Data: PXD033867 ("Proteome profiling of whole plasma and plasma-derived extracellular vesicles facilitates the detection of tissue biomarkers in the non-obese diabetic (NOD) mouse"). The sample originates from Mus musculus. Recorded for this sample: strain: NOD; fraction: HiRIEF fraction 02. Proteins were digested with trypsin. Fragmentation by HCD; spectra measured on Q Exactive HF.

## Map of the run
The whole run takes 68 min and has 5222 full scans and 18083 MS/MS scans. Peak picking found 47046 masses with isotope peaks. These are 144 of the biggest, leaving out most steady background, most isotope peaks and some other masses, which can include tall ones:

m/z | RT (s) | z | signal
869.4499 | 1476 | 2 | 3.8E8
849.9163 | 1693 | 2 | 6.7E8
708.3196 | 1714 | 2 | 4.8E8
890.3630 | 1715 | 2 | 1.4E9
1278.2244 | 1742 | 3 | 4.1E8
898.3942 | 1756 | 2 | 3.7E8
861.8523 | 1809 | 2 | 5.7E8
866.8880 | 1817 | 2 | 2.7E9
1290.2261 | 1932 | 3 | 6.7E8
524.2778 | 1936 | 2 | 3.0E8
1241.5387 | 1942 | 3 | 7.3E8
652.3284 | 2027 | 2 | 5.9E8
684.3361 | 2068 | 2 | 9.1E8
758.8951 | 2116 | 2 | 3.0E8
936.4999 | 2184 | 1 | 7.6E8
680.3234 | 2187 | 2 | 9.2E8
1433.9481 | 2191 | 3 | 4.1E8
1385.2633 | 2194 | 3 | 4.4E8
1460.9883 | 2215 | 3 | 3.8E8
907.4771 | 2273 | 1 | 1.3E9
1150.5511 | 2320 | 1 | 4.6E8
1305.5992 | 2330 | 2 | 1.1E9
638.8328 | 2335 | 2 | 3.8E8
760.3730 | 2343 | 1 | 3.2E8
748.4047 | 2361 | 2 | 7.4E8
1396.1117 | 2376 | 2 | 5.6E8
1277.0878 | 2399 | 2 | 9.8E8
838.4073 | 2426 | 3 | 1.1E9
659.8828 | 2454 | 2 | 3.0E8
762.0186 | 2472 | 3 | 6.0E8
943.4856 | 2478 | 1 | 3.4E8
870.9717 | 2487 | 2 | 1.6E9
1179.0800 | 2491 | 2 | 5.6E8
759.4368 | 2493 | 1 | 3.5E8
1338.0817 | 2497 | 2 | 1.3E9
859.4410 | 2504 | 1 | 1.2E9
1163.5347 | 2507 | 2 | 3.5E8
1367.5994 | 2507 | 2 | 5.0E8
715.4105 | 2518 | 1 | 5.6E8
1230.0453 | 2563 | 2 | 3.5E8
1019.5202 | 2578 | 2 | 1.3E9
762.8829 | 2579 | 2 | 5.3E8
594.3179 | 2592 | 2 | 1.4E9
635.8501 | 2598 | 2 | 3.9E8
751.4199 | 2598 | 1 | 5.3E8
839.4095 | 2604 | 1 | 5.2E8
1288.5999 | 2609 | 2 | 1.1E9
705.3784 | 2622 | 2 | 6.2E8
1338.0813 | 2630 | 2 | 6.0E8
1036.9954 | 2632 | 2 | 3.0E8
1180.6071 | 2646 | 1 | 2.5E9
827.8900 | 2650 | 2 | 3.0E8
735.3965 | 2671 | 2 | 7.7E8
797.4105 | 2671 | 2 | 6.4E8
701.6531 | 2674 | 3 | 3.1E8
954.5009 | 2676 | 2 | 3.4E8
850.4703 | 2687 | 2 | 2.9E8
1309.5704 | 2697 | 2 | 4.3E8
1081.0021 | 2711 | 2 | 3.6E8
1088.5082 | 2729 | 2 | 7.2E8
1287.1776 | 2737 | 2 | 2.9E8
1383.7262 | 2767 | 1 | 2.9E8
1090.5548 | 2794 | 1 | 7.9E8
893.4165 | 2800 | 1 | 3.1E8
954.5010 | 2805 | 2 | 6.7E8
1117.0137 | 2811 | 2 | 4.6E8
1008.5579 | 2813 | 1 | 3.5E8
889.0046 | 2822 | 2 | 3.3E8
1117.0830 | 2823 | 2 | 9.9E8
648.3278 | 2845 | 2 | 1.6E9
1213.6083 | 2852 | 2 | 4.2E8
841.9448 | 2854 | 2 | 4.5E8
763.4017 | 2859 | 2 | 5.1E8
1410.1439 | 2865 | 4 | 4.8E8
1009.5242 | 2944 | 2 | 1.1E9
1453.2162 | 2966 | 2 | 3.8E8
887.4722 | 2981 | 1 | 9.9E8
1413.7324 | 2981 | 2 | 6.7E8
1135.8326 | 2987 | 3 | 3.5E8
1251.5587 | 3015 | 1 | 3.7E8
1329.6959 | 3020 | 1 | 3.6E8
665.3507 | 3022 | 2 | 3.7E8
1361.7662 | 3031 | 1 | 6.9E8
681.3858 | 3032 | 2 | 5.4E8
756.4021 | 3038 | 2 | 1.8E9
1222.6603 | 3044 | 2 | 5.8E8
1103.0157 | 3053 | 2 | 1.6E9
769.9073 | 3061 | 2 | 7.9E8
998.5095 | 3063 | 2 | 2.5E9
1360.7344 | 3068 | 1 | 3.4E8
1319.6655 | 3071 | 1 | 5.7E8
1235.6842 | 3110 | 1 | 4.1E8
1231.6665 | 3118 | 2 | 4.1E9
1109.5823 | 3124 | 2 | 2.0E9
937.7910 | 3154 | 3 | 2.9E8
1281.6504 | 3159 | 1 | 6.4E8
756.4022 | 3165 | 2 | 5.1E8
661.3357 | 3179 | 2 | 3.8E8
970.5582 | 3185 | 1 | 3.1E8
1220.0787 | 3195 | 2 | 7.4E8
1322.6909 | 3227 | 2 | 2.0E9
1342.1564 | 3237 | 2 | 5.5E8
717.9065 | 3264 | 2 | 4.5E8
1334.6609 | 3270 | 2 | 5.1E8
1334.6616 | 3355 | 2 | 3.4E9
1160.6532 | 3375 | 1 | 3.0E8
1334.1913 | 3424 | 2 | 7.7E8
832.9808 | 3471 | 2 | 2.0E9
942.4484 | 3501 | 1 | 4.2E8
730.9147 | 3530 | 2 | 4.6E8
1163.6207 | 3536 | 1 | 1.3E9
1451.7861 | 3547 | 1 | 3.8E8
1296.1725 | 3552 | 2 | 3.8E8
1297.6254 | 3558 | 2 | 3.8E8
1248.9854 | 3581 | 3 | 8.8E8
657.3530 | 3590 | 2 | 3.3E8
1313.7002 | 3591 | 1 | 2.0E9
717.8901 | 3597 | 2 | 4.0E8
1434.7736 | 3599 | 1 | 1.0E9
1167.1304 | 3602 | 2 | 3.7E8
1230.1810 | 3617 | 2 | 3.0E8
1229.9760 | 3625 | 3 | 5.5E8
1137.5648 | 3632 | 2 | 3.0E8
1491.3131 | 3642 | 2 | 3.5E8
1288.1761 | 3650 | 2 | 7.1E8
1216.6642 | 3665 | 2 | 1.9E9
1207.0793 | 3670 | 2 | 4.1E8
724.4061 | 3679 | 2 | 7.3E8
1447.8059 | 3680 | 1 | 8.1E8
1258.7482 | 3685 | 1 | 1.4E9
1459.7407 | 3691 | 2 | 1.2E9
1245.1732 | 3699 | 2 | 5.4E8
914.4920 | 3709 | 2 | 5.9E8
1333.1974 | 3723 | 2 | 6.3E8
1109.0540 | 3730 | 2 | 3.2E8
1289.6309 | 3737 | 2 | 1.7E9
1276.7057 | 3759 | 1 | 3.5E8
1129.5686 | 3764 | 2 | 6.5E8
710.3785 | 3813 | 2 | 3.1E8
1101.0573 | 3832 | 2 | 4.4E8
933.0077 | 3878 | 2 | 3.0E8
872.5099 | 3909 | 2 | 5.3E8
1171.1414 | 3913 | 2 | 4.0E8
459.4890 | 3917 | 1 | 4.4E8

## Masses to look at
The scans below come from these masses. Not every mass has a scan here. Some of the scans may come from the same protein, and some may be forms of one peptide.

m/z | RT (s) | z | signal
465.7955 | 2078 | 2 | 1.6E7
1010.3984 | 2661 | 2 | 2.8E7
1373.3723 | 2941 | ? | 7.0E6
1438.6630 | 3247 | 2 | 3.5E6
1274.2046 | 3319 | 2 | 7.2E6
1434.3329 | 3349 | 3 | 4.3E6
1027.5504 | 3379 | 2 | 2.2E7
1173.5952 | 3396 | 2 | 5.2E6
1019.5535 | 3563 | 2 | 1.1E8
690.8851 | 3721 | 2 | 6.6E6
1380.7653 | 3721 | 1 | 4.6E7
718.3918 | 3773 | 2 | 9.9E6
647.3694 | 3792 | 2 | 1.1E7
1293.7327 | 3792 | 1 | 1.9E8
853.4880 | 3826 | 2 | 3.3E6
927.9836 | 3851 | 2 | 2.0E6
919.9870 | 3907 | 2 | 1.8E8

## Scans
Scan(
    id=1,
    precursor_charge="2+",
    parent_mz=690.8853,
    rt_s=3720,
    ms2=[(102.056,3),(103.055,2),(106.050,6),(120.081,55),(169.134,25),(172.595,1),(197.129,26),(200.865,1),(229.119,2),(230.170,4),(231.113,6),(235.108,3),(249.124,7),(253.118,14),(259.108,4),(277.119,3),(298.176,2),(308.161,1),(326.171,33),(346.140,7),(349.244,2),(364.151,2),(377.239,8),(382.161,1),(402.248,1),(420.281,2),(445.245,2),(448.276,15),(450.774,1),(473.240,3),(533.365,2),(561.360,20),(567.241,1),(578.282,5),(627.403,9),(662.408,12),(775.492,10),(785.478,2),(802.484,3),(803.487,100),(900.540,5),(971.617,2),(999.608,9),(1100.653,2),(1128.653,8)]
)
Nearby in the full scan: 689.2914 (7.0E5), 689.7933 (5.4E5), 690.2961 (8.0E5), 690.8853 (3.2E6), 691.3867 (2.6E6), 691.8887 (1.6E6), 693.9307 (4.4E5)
Peak assignments:
| m/z | ion |
|---|---|
| 106.050 | y1 +S |
| 253.118 | y2 +F |
| 382.161 | y3 +E |
| 578.282 | y5 +PV |
| 377.239 | b1 +[TMT6plex]-F |
| 448.276 | b2 +A |
| 561.360 | b3 +L |
| 803.487 | b5 +EI |
| 900.540 | b6 +P |
| 999.608 | b7 +V |
| 1128.653 | b8 +E |
| 235.108 | y2-H2O |
| 364.151 | y3-H2O |
| 785.478 | b5-H2O |
| 349.244 | a1 |
| 420.281 | a2 |
| 533.365 | a3 |
| 775.492 | a5 |
| 971.617 | a7 |
| 1100.653 | a8 |
| 169.134 | internal-PV-CO |
| 197.129 | internal-PV |
| 229.119 | internal-VE |
| 249.124 | internal-EF-CO |
| 259.108 | internal-EF-H2O |
| 277.119 | internal-EF |
| 308.161 | internal-PVE-H2O |
| 326.171 | internal-PVE |
| 473.240 | internal-PVEF |
| 102.056 | imm(E) |
| 120.081 | imm(F) |
| 230.170 | tag ion |
Shortlist:
* [TMT6plex]-FALEIPVEFS (confidence 0.99)
Protein: Murinoglobulin-1 (Mug1, P28665)

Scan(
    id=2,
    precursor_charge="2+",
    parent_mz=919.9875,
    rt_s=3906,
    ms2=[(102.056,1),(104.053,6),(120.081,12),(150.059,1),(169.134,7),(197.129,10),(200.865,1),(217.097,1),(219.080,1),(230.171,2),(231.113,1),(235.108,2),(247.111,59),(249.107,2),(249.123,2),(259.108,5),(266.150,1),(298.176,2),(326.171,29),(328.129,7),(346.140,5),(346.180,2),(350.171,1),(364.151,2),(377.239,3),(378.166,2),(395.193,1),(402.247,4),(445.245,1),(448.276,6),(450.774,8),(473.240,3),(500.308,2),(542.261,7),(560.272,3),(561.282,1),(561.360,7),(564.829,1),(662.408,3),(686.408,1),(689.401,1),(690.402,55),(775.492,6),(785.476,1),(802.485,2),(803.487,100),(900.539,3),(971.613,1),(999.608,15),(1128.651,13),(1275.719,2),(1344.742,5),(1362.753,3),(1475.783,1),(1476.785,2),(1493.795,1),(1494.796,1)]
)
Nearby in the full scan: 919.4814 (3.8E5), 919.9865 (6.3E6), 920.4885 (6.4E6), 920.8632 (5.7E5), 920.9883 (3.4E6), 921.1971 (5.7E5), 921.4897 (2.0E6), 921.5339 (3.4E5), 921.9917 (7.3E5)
Against scan 1, the neutral mass is about 458.20 Da heavier. The peaks in common include that scan's b1, b2, b3, b5, b6, b7 and b8.
Peak assignments:
| m/z | ion |
|---|---|
| 150.059 | y1 +M |
| 247.111 | y2 +P |
| 346.180 | y3 +V |
| 377.239 | b1 +[TMT6plex]-F |
| 448.276 | b2 +A |
| 561.360 | b3 +L |
| 690.402 | b4 +E |
| 803.487 | b5 +I |
| 900.539 | b6 +P |
| 999.608 | b7 +V |
| 1128.651 | b8 +E |
| 1275.719 | b9 +F |
| 1362.753 | b10 +S |
| 1493.795 | b11 +M |
| 785.476 | b5-H2O |
| 1344.742 | b10-H2O |
| 1475.783 | b11-H2O |
| 662.408 | a4 |
| 775.492 | a5 |
| 971.613 | a7 |
| 169.134 | internal-PV-CO |
| 197.129 | internal-PV |
| 217.097 | internal-FS-H2O |
| 219.080 | internal-SM |
| 235.108 | internal-FS |
| 326.171 | internal-PVE |
| 346.140 | internal-EFS-H2O |
| 364.151 | internal-EFS |
| 473.240 | internal-PVEF |
| 560.272 | internal-PVEFS |
| 102.056 | imm(E) |
| 104.053 | imm(M) |
| 120.081 | imm(F) |
| 230.171 | tag ion |
| 1476.785 | b11-H2O 13C |
| 1494.796 | b11 13C |
Shortlist:
* [TMT6plex]-FALEIPVEFSMVPM (confidence 0.99)
Protein: Murinoglobulin-1 (Mug1, P28665)

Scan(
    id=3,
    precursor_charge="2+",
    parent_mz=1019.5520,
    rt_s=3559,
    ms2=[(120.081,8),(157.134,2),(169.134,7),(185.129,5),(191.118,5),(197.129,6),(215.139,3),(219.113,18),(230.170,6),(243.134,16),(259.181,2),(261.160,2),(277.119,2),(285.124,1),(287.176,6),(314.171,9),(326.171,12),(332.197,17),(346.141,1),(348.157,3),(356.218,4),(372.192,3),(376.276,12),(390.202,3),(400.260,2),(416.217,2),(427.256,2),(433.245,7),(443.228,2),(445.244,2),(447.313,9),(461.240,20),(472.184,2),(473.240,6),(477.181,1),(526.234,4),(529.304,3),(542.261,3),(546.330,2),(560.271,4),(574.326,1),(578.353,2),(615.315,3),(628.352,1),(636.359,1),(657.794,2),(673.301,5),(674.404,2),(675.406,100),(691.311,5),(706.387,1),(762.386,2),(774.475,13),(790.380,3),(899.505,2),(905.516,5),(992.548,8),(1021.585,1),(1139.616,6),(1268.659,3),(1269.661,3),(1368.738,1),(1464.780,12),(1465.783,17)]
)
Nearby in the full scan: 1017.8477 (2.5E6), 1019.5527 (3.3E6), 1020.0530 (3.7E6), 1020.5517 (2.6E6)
Peak assignments:
| m/z | ion |
|---|---|
| 376.276 | y1 +K[TMT6plex] |
| 447.313 | y2 +A |
| 578.353 | y3 +M |
| 675.406 | y4 +P |
| 774.475 | y5 +V |
| 905.516 | y6 +M |
| 992.548 | y7 +S |
| 1139.616 | y8 +F |
| 1268.659 | y9 +E |
| 1464.780 | y11 +PV |
| 219.113 | b2 +FA |
| 332.197 | b3 +L |
| 461.240 | b4 +E |
| 574.326 | b5 +I |
| 443.228 | b4-H2O |
| 191.118 | a2 |
| 433.245 | a4 |
| 546.330 | a5 |
| 157.134 | internal-AL-CO |
| 169.134 | internal-PV-CO |
| 185.129 | internal-AL |
| 197.129 | internal-PV |
| 215.139 | internal-LE-CO |
| 243.134 | internal-LE |
| 277.119 | internal-EF |
| 314.171 | internal-ALE |
| 326.171 | internal-PVE |
| 356.218 | internal-LEI |
| 427.256 | internal-ALEI |
| 473.240 | internal-PVEF |
| 560.271 | internal-PVEFS |
| 691.311 | internal-PVEFSM |
| 120.081 | imm(F) |
| 230.170 | tag ion |
| 1269.661 | y9 13C |
| 1465.783 | y11 13C |
Shortlist:
* FALEIPVEFSMVPMAK[TMT6plex] (confidence 0.99)
Protein: Murinoglobulin-1 (Mug1, P28665)

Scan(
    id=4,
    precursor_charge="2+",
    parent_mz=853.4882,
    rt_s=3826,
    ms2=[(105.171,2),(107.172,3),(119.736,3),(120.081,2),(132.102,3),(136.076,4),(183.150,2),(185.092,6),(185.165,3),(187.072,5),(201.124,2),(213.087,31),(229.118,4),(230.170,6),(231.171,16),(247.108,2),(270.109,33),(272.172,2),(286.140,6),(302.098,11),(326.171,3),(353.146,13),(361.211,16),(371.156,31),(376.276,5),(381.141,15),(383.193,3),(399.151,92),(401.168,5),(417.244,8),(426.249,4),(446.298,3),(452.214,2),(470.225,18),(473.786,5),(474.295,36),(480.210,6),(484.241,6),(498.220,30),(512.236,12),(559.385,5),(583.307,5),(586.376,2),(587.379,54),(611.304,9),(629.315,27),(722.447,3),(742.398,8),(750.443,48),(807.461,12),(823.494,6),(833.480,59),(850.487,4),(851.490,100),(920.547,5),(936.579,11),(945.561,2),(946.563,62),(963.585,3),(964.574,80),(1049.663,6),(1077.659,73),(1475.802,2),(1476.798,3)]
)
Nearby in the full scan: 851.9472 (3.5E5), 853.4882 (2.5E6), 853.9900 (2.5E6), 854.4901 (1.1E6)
Peak assignments:
| m/z | ion |
|---|---|
| 132.102 | y1 +I |
| 231.171 | y2 +V |
| 629.315 | y6 |
| 742.398 | y7 +L |
| 361.211 | b1 +[TMT6plex]-M |
| 474.295 | b2 +L |
| 587.379 | b3 +I |
| 750.443 | b4 +Y |
| 851.490 | b5 +T |
| 964.574 | b6 +I |
| 1077.659 | b7 +L |
| 1475.802 | b11 |
| 611.304 | y6-H2O |
| 833.480 | b5-H2O |
| 946.563 | b6-H2O |
| 446.298 | a2 |
| 559.385 | a3 |
| 722.447 | a4 |
| 823.494 | a5 |
| 936.579 | a6 |
| 1049.663 | a7 |
| 185.092 | internal-PD-CO |
| 187.072 | internal-GE |
| 201.124 | internal-EV-CO |
| 213.087 | internal-PD |
| 229.118 | internal-EV |
| 270.109 | internal-PDG |
| 286.140 | internal-GEV |
| 302.098 | internal-DGE |
| 326.171 | internal-LPD |
| 383.193 | internal-LPDG |
| 399.151 | internal-PDGE |
| 401.168 | internal-DGEV |
| 498.220 | internal-PDGEV |
| 136.076 | imm(Y) |
| 230.170 | tag ion |
| 1476.798 | b11 13C |
Shortlist:
* [TMT6plex]-MLIYTILPDGEVI (confidence 0.99)
Protein: Murinoglobulin-1 (Mug1, P28665) (or a close relative)

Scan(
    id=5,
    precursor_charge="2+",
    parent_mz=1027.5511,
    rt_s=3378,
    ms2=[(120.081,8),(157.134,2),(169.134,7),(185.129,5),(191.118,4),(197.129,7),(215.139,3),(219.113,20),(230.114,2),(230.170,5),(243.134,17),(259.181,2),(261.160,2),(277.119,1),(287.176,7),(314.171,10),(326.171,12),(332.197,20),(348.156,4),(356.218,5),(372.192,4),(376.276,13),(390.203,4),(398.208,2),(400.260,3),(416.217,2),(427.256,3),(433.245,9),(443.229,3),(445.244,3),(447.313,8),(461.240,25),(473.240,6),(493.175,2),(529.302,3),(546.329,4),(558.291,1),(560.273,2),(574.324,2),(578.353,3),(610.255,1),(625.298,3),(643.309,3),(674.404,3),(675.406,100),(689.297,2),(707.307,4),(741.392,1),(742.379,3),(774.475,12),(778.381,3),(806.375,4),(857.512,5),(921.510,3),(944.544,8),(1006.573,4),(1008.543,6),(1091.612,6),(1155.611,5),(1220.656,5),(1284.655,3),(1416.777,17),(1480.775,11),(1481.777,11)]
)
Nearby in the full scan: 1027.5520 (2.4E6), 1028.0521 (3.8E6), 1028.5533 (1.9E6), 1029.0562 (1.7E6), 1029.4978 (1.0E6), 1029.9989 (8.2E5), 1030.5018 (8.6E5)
Compared with scan 3, the neutral mass is about 16.00 Da heavier. The peaks in common include scan 3's b3, b4, b5, y1, y2, y3, y4 and y5. Moved by the same mass: scan 3's y6 to 921.510, y7 to 1008.543, y8 to 1155.611, y9 to 1284.655, y11 to 1480.775.
Peak assignments:
| m/z | ion |
|---|---|
| 376.276 | y1 +K[TMT6plex] |
| 447.313 | y2 +A |
| 578.353 | y3 +M |
| 675.406 | y4 +P |
| 774.475 | y5 +V |
| 921.510 | y6 +M[Oxidation] |
| 1008.543 | y7 +S |
| 1155.611 | y8 +F |
| 1284.655 | y9 +E |
| 1480.775 | y11 +PV |
| 219.113 | b2 +FA |
| 332.197 | b3 +L |
| 461.240 | b4 +E |
| 574.324 | b5 +I |
| 857.512 | y6-CH4SO |
| 944.544 | y7-CH4SO |
| 1091.612 | y8-CH4SO |
| 1220.656 | y9-CH4SO |
| 1416.777 | y11-CH4SO |
| 443.229 | b4-H2O |
| 191.118 | a2 |
| 433.245 | a4 |
| 546.329 | a5 |
| 157.134 | internal-AL-CO |
| 169.134 | internal-PV-CO |
| 185.129 | internal-AL |
| 197.129 | internal-PV |
| 215.139 | internal-LE-CO |
| 243.134 | internal-LE |
| 277.119 | internal-EF |
| 314.171 | internal-ALE |
| 326.171 | internal-PVE |
| 356.218 | internal-LEI |
| 427.256 | internal-ALEI |
| 473.240 | internal-PVEF |
| 560.273 | internal-PVEFS |
| 707.307 | internal-PVEFSM[Oxidation] |
| 120.081 | imm(F) |
| 230.170 | tag ion |
| 1481.777 | y11 13C |
Shortlist:
* FALEIPVEFSM[Oxidation]VPMAK[TMT6plex] (confidence 0.99)
Protein: Murinoglobulin-1 (Mug1, P28665)

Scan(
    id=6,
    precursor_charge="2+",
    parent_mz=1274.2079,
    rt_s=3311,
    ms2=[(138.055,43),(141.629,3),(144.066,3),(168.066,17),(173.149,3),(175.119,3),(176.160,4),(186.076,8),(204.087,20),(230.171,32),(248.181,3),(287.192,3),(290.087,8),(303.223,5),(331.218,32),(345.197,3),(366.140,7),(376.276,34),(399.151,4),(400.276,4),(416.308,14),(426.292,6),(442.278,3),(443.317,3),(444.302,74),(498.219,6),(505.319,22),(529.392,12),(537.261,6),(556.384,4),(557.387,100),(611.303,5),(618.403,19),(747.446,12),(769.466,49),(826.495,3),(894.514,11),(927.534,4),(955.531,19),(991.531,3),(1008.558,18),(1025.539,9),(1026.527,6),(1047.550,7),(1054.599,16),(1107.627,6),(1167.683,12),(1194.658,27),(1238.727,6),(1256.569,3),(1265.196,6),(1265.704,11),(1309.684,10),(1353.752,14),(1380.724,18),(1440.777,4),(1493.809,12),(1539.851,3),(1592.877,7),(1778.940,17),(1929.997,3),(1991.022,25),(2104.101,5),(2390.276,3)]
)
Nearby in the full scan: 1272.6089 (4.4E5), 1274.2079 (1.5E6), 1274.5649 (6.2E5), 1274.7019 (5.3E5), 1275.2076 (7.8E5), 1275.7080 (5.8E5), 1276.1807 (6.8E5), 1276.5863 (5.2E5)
Peak assignments:
| m/z | ion |
|---|---|
| 376.276 | y1 +K[TMT6plex] |
| 505.319 | y2 +E |
| 618.403 | y3 +I |
| 747.446 | y4 +E |
| 894.514 | y5 +F |
| 1008.558 | y6 +N |
| 1107.627 | y7 +V |
| 1194.658 | y8 +S |
| 1309.684 | y9 +D |
| 1380.724 | y10 +A |
| 1493.809 | y11 +I |
| 1592.877 | y12 +V |
| 1778.940 | y14 +GE |
| 1991.022 | y16 +PD |
| 2104.101 | y17 +L |
| 331.218 | b1 +[TMT6plex]-T |
| 444.302 | b2 +I |
| 557.387 | b3 +L |
| 769.466 | b5 +PD |
| 826.495 | b6 +G |
| 955.531 | b7 +E |
| 1054.599 | b8 +V |
| 1167.683 | b9 +I |
| 1238.727 | b10 +A |
| 1353.752 | b11 +D |
| 1440.777 | b12 +S |
| 1539.851 | b13 +V |
| 1929.997 | b16 +NFE |
| 991.531 | y6-NH3 |
| 426.292 | b2-H2O |
| 303.223 | a1 |
| 416.308 | a2 |
| 529.392 | a3 |
| 927.534 | a7 |
| 1265.196 | precursor-H2O^2+ |
| 399.151 | internal-PDGE |
| 498.219 | internal-PDGEV |
| 611.303 | internal-PDGEVI |
| 230.171 | tag ion |
| 1265.704 | precursor-H2O^2+ 13C |
Shortlist:
* [TMT6plex]-TILPDGEVIADSVNFEIEK[TMT6plex] (confidence 0.99)
Protein: Murinoglobulin-1 (Mug1, P28665) (or a close relative)

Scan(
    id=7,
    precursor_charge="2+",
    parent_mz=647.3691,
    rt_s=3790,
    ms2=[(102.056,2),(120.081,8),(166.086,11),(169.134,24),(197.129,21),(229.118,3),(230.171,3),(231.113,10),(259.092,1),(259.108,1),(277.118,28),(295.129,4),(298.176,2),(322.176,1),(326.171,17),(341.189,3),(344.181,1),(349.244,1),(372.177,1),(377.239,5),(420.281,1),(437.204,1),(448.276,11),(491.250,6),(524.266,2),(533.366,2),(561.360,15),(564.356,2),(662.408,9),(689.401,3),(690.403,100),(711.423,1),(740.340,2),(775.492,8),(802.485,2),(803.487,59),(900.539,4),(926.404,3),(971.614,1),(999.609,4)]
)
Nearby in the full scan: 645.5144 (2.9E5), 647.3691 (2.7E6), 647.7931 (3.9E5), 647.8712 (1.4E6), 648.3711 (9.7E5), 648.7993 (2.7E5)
Compared with scan 1, this peptide measures about 87.03 Da lighter. Recurring here: that scan's b1, b2, b3, b5, b6 and b7. Shifted by that mass: scan 1's y2 to 166.086 (y1 here), y3 to 295.129 (y2 here), y5 to 491.250 (y4 here).
Peak assignments:
| m/z | ion |
|---|---|
| 166.086 | y1 +F |
| 295.129 | y2 +E |
| 491.250 | y4 +PV |
| 377.239 | b1 +[TMT6plex]-F |
| 448.276 | b2 +A |
| 561.360 | b3 +L |
| 690.403 | b4 +E |
| 803.487 | b5 +I |
| 900.539 | b6 +P |
| 999.609 | b7 +V |
| 277.118 | y2-H2O |
| 349.244 | a1 |
| 420.281 | a2 |
| 533.366 | a3 |
| 662.408 | a4 |
| 775.492 | a5 |
| 971.614 | a7 |
| 169.134 | internal-PV-CO |
| 197.129 | internal-PV |
| 229.118 | internal-VE |
| 326.171 | internal-PVE |
| 102.056 | imm(E) |
| 120.081 | imm(F) |
| 230.171 | tag ion |
Shortlist:
* [TMT6plex]-FALEIPVEF (confidence 0.99)
Protein: Murinoglobulin-1 (Mug1, P28665)

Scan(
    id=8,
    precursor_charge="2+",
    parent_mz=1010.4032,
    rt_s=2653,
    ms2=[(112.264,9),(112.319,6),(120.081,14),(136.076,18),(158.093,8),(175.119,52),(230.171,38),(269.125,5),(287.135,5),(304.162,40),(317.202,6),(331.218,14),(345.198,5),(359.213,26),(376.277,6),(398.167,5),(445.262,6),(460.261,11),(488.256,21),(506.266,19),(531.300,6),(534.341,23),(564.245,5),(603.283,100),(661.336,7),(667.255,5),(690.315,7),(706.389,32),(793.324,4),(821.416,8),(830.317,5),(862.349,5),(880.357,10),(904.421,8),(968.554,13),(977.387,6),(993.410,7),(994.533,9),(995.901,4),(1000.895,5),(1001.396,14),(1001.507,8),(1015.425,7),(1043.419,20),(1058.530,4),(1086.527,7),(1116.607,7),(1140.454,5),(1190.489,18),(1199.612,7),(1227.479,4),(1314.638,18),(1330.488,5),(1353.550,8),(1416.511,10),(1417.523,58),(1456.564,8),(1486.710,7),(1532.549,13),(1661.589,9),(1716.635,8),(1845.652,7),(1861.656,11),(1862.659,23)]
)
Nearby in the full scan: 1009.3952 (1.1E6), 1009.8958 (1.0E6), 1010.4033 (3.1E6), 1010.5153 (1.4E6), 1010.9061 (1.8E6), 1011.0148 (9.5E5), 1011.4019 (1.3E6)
Peak assignments:
| m/z | ion |
|---|---|
| 175.119 | y1 +R |
| 304.162 | y2 +E |
| 564.245 | y4 +ME |
| 667.255 | y5 +C |
| 830.317 | y6 +Y |
| 977.387 | y7 +F |
| 1140.454 | y8 +Y |
| 1227.479 | y9 +S |
| 1330.488 | y10 +C |
| 1417.523 | y11 +S |
| 1532.549 | y12 +D |
| 1661.589 | y13 +E |
| 359.213 | b1 +[TMT6plex]-E |
| 488.256 | b2 +E |
| 603.283 | b3 +D |
| 690.315 | b4 +S |
| 793.324 | b5 +C |
| 880.357 | b6 +S |
| 1043.419 | b7 +Y |
| 1190.489 | b8 +F |
| 1353.550 | b9 +Y |
| 1456.564 | b10 +C |
| 1716.635 | b12 +ME |
| 158.093 | y1-NH3 |
| 287.135 | y2-NH3 |
| 862.349 | b6-H2O |
| 331.218 | a1 |
| 460.261 | a2 |
| 1015.425 | a7 |
| 1001.396 | precursor-H2O^2+ |
| 120.081 | imm(F) |
| 136.076 | imm(Y) |
| 230.171 | tag ion |
Shortlist:
* [TMT6plex]-EEDSCSYFYCMEER (confidence 0.99)
Protein: Murinoglobulin-1 (Mug1, P28665)

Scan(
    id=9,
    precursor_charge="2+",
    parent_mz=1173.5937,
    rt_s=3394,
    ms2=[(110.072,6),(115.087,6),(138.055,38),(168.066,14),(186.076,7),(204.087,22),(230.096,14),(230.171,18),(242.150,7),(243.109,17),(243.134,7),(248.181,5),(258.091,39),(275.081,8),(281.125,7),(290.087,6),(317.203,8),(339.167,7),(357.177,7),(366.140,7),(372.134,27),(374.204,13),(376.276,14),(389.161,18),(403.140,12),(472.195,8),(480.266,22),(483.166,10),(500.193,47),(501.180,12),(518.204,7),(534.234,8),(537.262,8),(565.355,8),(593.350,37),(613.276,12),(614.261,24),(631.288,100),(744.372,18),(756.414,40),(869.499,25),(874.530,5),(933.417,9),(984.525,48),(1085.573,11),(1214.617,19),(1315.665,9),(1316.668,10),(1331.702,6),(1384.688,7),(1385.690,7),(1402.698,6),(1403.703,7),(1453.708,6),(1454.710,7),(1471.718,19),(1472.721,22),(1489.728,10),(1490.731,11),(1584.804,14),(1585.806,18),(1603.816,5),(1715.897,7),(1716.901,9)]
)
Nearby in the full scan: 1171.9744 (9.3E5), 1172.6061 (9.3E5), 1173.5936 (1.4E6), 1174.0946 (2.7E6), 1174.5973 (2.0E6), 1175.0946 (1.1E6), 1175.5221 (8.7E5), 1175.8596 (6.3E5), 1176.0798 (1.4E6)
Peak assignments:
| m/z | ion |
|---|---|
| 374.204 | y3 +NQI |
| 534.234 | y4 +C[Carbamidomethyl] |
| 631.288 | y5 +P |
| 744.372 | y6 +L |
| 317.203 | b1 +[TMT6plex]-S |
| 480.266 | b2 +Y |
| 593.350 | b3 +I |
| 756.414 | b4 +Y |
| 869.499 | b5 +L |
| 984.525 | b6 +D |
| 1085.573 | b7 +T |
| 1214.617 | b8 +E |
| 1315.665 | b9 +T |
| 1402.698 | b10 +S |
| 1489.728 | b11 +S |
| 1715.897 | b13 +IL |
| 242.150 | y2-H2O |
| 243.134 | y2-NH3 |
| 357.177 | y3-NH3 |
| 614.261 | y5-NH3 |
| 1384.688 | b10-H2O |
| 1471.718 | b11-H2O |
| 1584.804 | b12-H2O |
| 565.355 | a3 |
| 230.096 | internal-PC[Carbamidomethyl]-CO |
| 243.109 | internal-NQ |
| 258.091 | internal-PC[Carbamidomethyl] |
| 275.081 | internal-C[Carbamidomethyl]N |
| 372.134 | internal-PC[Carbamidomethyl]N |
| 403.140 | internal-C[Carbamidomethyl]NQ |
| 500.193 | internal-PC[Carbamidomethyl]NQ |
| 230.171 | tag ion |
| 1316.668 | b9 13C |
| 1385.690 | b10-H2O 13C |
| 1403.703 | b10 13C |
| 1472.721 | b11-H2O 13C |
| 1490.731 | b11 13C |
| 1585.806 | b12-H2O 13C |
| 1716.901 | b13 13C |
Shortlist:
* [TMT6plex]-SYIYLDTETSSILPC[Carbamidomethyl]NQI (confidence 0.99)
Protein: Murinoglobulin-1 (Mug1, P28665)

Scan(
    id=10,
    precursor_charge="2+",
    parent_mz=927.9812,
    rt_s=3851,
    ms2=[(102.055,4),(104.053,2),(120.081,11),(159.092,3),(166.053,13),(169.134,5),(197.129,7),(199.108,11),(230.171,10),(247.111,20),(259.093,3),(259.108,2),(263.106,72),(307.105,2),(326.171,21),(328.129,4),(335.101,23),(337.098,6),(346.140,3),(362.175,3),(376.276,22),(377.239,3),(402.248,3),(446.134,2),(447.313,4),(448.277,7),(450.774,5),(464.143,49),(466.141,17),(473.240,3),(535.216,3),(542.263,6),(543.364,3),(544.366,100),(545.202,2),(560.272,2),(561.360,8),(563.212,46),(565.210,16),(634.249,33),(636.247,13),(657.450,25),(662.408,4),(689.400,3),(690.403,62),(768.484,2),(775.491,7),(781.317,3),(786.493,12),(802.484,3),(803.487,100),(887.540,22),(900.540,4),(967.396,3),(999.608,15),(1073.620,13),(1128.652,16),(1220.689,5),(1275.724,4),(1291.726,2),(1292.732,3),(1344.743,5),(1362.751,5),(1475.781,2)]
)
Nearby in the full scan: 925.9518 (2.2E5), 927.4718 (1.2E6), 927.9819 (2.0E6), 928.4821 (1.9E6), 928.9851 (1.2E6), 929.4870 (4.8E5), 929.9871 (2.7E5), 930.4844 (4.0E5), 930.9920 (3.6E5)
Against scan 2, the neutral mass is about 15.99 Da heavier. The peaks in common include that scan's b3, b4, b5, b6, b7, b8, b9 and b10. Moved by the same mass: scan 2's y2 to 263.106, y3 to 362.175.
Peak assignments:
| m/z | ion |
|---|---|
| 166.053 | y1 +M[Oxidation] |
| 263.106 | y2 +P |
| 362.175 | y3 +V |
| 377.239 | b1 +[TMT6plex]-F |
| 448.277 | b2 +A |
| 561.360 | b3 +L |
| 690.403 | b4 +E |
| 803.487 | b5 +I |
| 900.540 | b6 +P |
| 999.608 | b7 +V |
| 1128.652 | b8 +E |
| 1275.724 | b9 +F |
| 1362.751 | b10 +S |
| 199.108 | y2-CH4SO |
| 1344.743 | b10-H2O |
| 1475.781 | b11-H2O |
| 662.408 | a4 |
| 775.491 | a5 |
| 326.171 | internal-PVE |
| 473.240 | internal-PVEF |
| 560.272 | internal-PVEFS |
| 102.055 | imm(E) |
| 104.053 | imm(M) |
| 120.081 | imm(F) |
| 230.171 | tag ion |
Shortlist:
* [TMT6plex]-FALEIPVEFSMVPM[Oxidation] (confidence 0.95)
Protein: Murinoglobulin-1 (Mug1, P28665)

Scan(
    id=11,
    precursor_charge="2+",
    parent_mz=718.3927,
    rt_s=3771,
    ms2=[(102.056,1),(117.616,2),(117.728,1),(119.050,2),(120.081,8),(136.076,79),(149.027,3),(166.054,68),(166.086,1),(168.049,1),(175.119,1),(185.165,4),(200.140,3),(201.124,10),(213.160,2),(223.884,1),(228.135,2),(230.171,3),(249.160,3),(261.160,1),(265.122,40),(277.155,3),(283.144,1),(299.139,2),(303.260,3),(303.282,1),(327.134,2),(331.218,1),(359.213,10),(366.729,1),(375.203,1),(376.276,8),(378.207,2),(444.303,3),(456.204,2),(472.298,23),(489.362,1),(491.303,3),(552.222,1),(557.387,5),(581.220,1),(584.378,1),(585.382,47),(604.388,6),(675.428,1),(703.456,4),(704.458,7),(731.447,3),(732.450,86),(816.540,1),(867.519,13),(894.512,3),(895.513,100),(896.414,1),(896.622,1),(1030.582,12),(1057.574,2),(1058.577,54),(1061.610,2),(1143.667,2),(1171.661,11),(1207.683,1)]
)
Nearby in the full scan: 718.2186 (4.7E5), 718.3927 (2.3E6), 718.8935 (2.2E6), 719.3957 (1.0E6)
Peak assignments:
| m/z | ion |
|---|---|
| 166.054 | y1 +M[Oxidation] |
| 265.122 | y2 +V |
| 378.207 | y3 +L |
| 359.213 | b1 +[TMT6plex]-E |
| 472.298 | b2 +L |
| 585.382 | b3 +I |
| 732.450 | b4 +F |
| 895.513 | b5 +Y |
| 1058.577 | b6 +Y |
| 1171.661 | b7 +L |
| 201.124 | y2-CH4SO |
| 331.218 | a1 |
| 444.303 | a2 |
| 557.387 | a3 |
| 704.458 | a4 |
| 867.519 | a5 |
| 1030.582 | a6 |
| 1143.667 | a7 |
| 185.165 | internal-LV-CO |
| 213.160 | internal-LV |
| 249.160 | internal-YL-CO |
| 261.160 | internal-IF |
| 277.155 | internal-YL |
| 299.139 | internal-YY-CO |
| 327.134 | internal-YY |
| 102.056 | imm(E) |
| 120.081 | imm(F) |
| 136.076 | imm(Y) |
| 230.171 | tag ion |
Shortlist:
* [TMT6plex]-ELIFYYLVM[Oxidation] (confidence 0.99)
Protein: Murinoglobulin-1 (Mug1, P28665)

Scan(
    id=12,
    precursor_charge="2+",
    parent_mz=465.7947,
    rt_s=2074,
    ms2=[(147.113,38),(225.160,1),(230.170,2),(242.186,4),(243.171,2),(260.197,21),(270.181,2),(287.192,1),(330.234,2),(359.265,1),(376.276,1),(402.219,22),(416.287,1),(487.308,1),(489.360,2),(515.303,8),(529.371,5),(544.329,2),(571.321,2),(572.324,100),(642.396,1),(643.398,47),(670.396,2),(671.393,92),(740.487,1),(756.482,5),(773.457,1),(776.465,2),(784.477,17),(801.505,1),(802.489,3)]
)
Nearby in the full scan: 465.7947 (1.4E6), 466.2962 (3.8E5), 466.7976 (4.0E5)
Peak assignments:
| m/z | ion |
|---|---|
| 376.276 | y1 +K[TMT6plex] |
| 489.360 | y2 +L |
| 230.170 | tag ion |
Shortlist:
* GDLGVLK[TMT6plex] (confidence 0.30)
Protein: Murinoglobulin-1 (Mug1, P28665) (or a close relative), if the peptide is right

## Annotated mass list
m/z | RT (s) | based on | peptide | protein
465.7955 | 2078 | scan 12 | GDLGVLK[TMT6plex] (only a guess) | Mug1 (or a close relative), if the peptide is right
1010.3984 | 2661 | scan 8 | [TMT6plex]-EEDSCSYFYCMEER | Mug1
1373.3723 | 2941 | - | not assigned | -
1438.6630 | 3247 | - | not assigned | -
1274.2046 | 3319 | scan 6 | [TMT6plex]-TILPDGEVIADSVNFEIEK[TMT6plex] | Mug1 (or a close relative)
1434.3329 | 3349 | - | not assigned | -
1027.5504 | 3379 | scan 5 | FALEIPVEFSM[Oxidation]VPMAK[TMT6plex] | Mug1
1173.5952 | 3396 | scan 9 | [TMT6plex]-SYIYLDTETSSILPC[Carbamidomethyl]NQI | Mug1
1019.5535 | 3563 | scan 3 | FALEIPVEFSMVPMAK[TMT6plex] | Mug1
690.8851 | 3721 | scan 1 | [TMT6plex]-FALEIPVEFS | Mug1
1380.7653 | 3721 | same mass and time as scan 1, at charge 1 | [TMT6plex]-FALEIPVEFS | Mug1
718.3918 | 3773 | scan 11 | [TMT6plex]-ELIFYYLVM[Oxidation] | Mug1
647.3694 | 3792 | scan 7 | [TMT6plex]-FALEIPVEF | Mug1
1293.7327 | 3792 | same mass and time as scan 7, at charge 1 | [TMT6plex]-FALEIPVEF | Mug1
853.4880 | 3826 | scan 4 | [TMT6plex]-MLIYTILPDGEVI | Mug1 (or a close relative)
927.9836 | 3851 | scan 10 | [TMT6plex]-FALEIPVEFSMVPM[Oxidation] | Mug1
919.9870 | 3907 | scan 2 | [TMT6plex]-FALEIPVEFSMVPM | Mug1

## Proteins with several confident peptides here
- Scans 1, 2, 3, 4, 5, 6, 7, 8, 9, 10 and 11: 9 peptides of Murinoglobulin-1 (Mug1, P28665). These scans cover residues 417-430, 447-464, 482-490 and 516-554 of its 1476 residues. 2 of the peptides could also come from a close relative. Scan 12 may belong here too.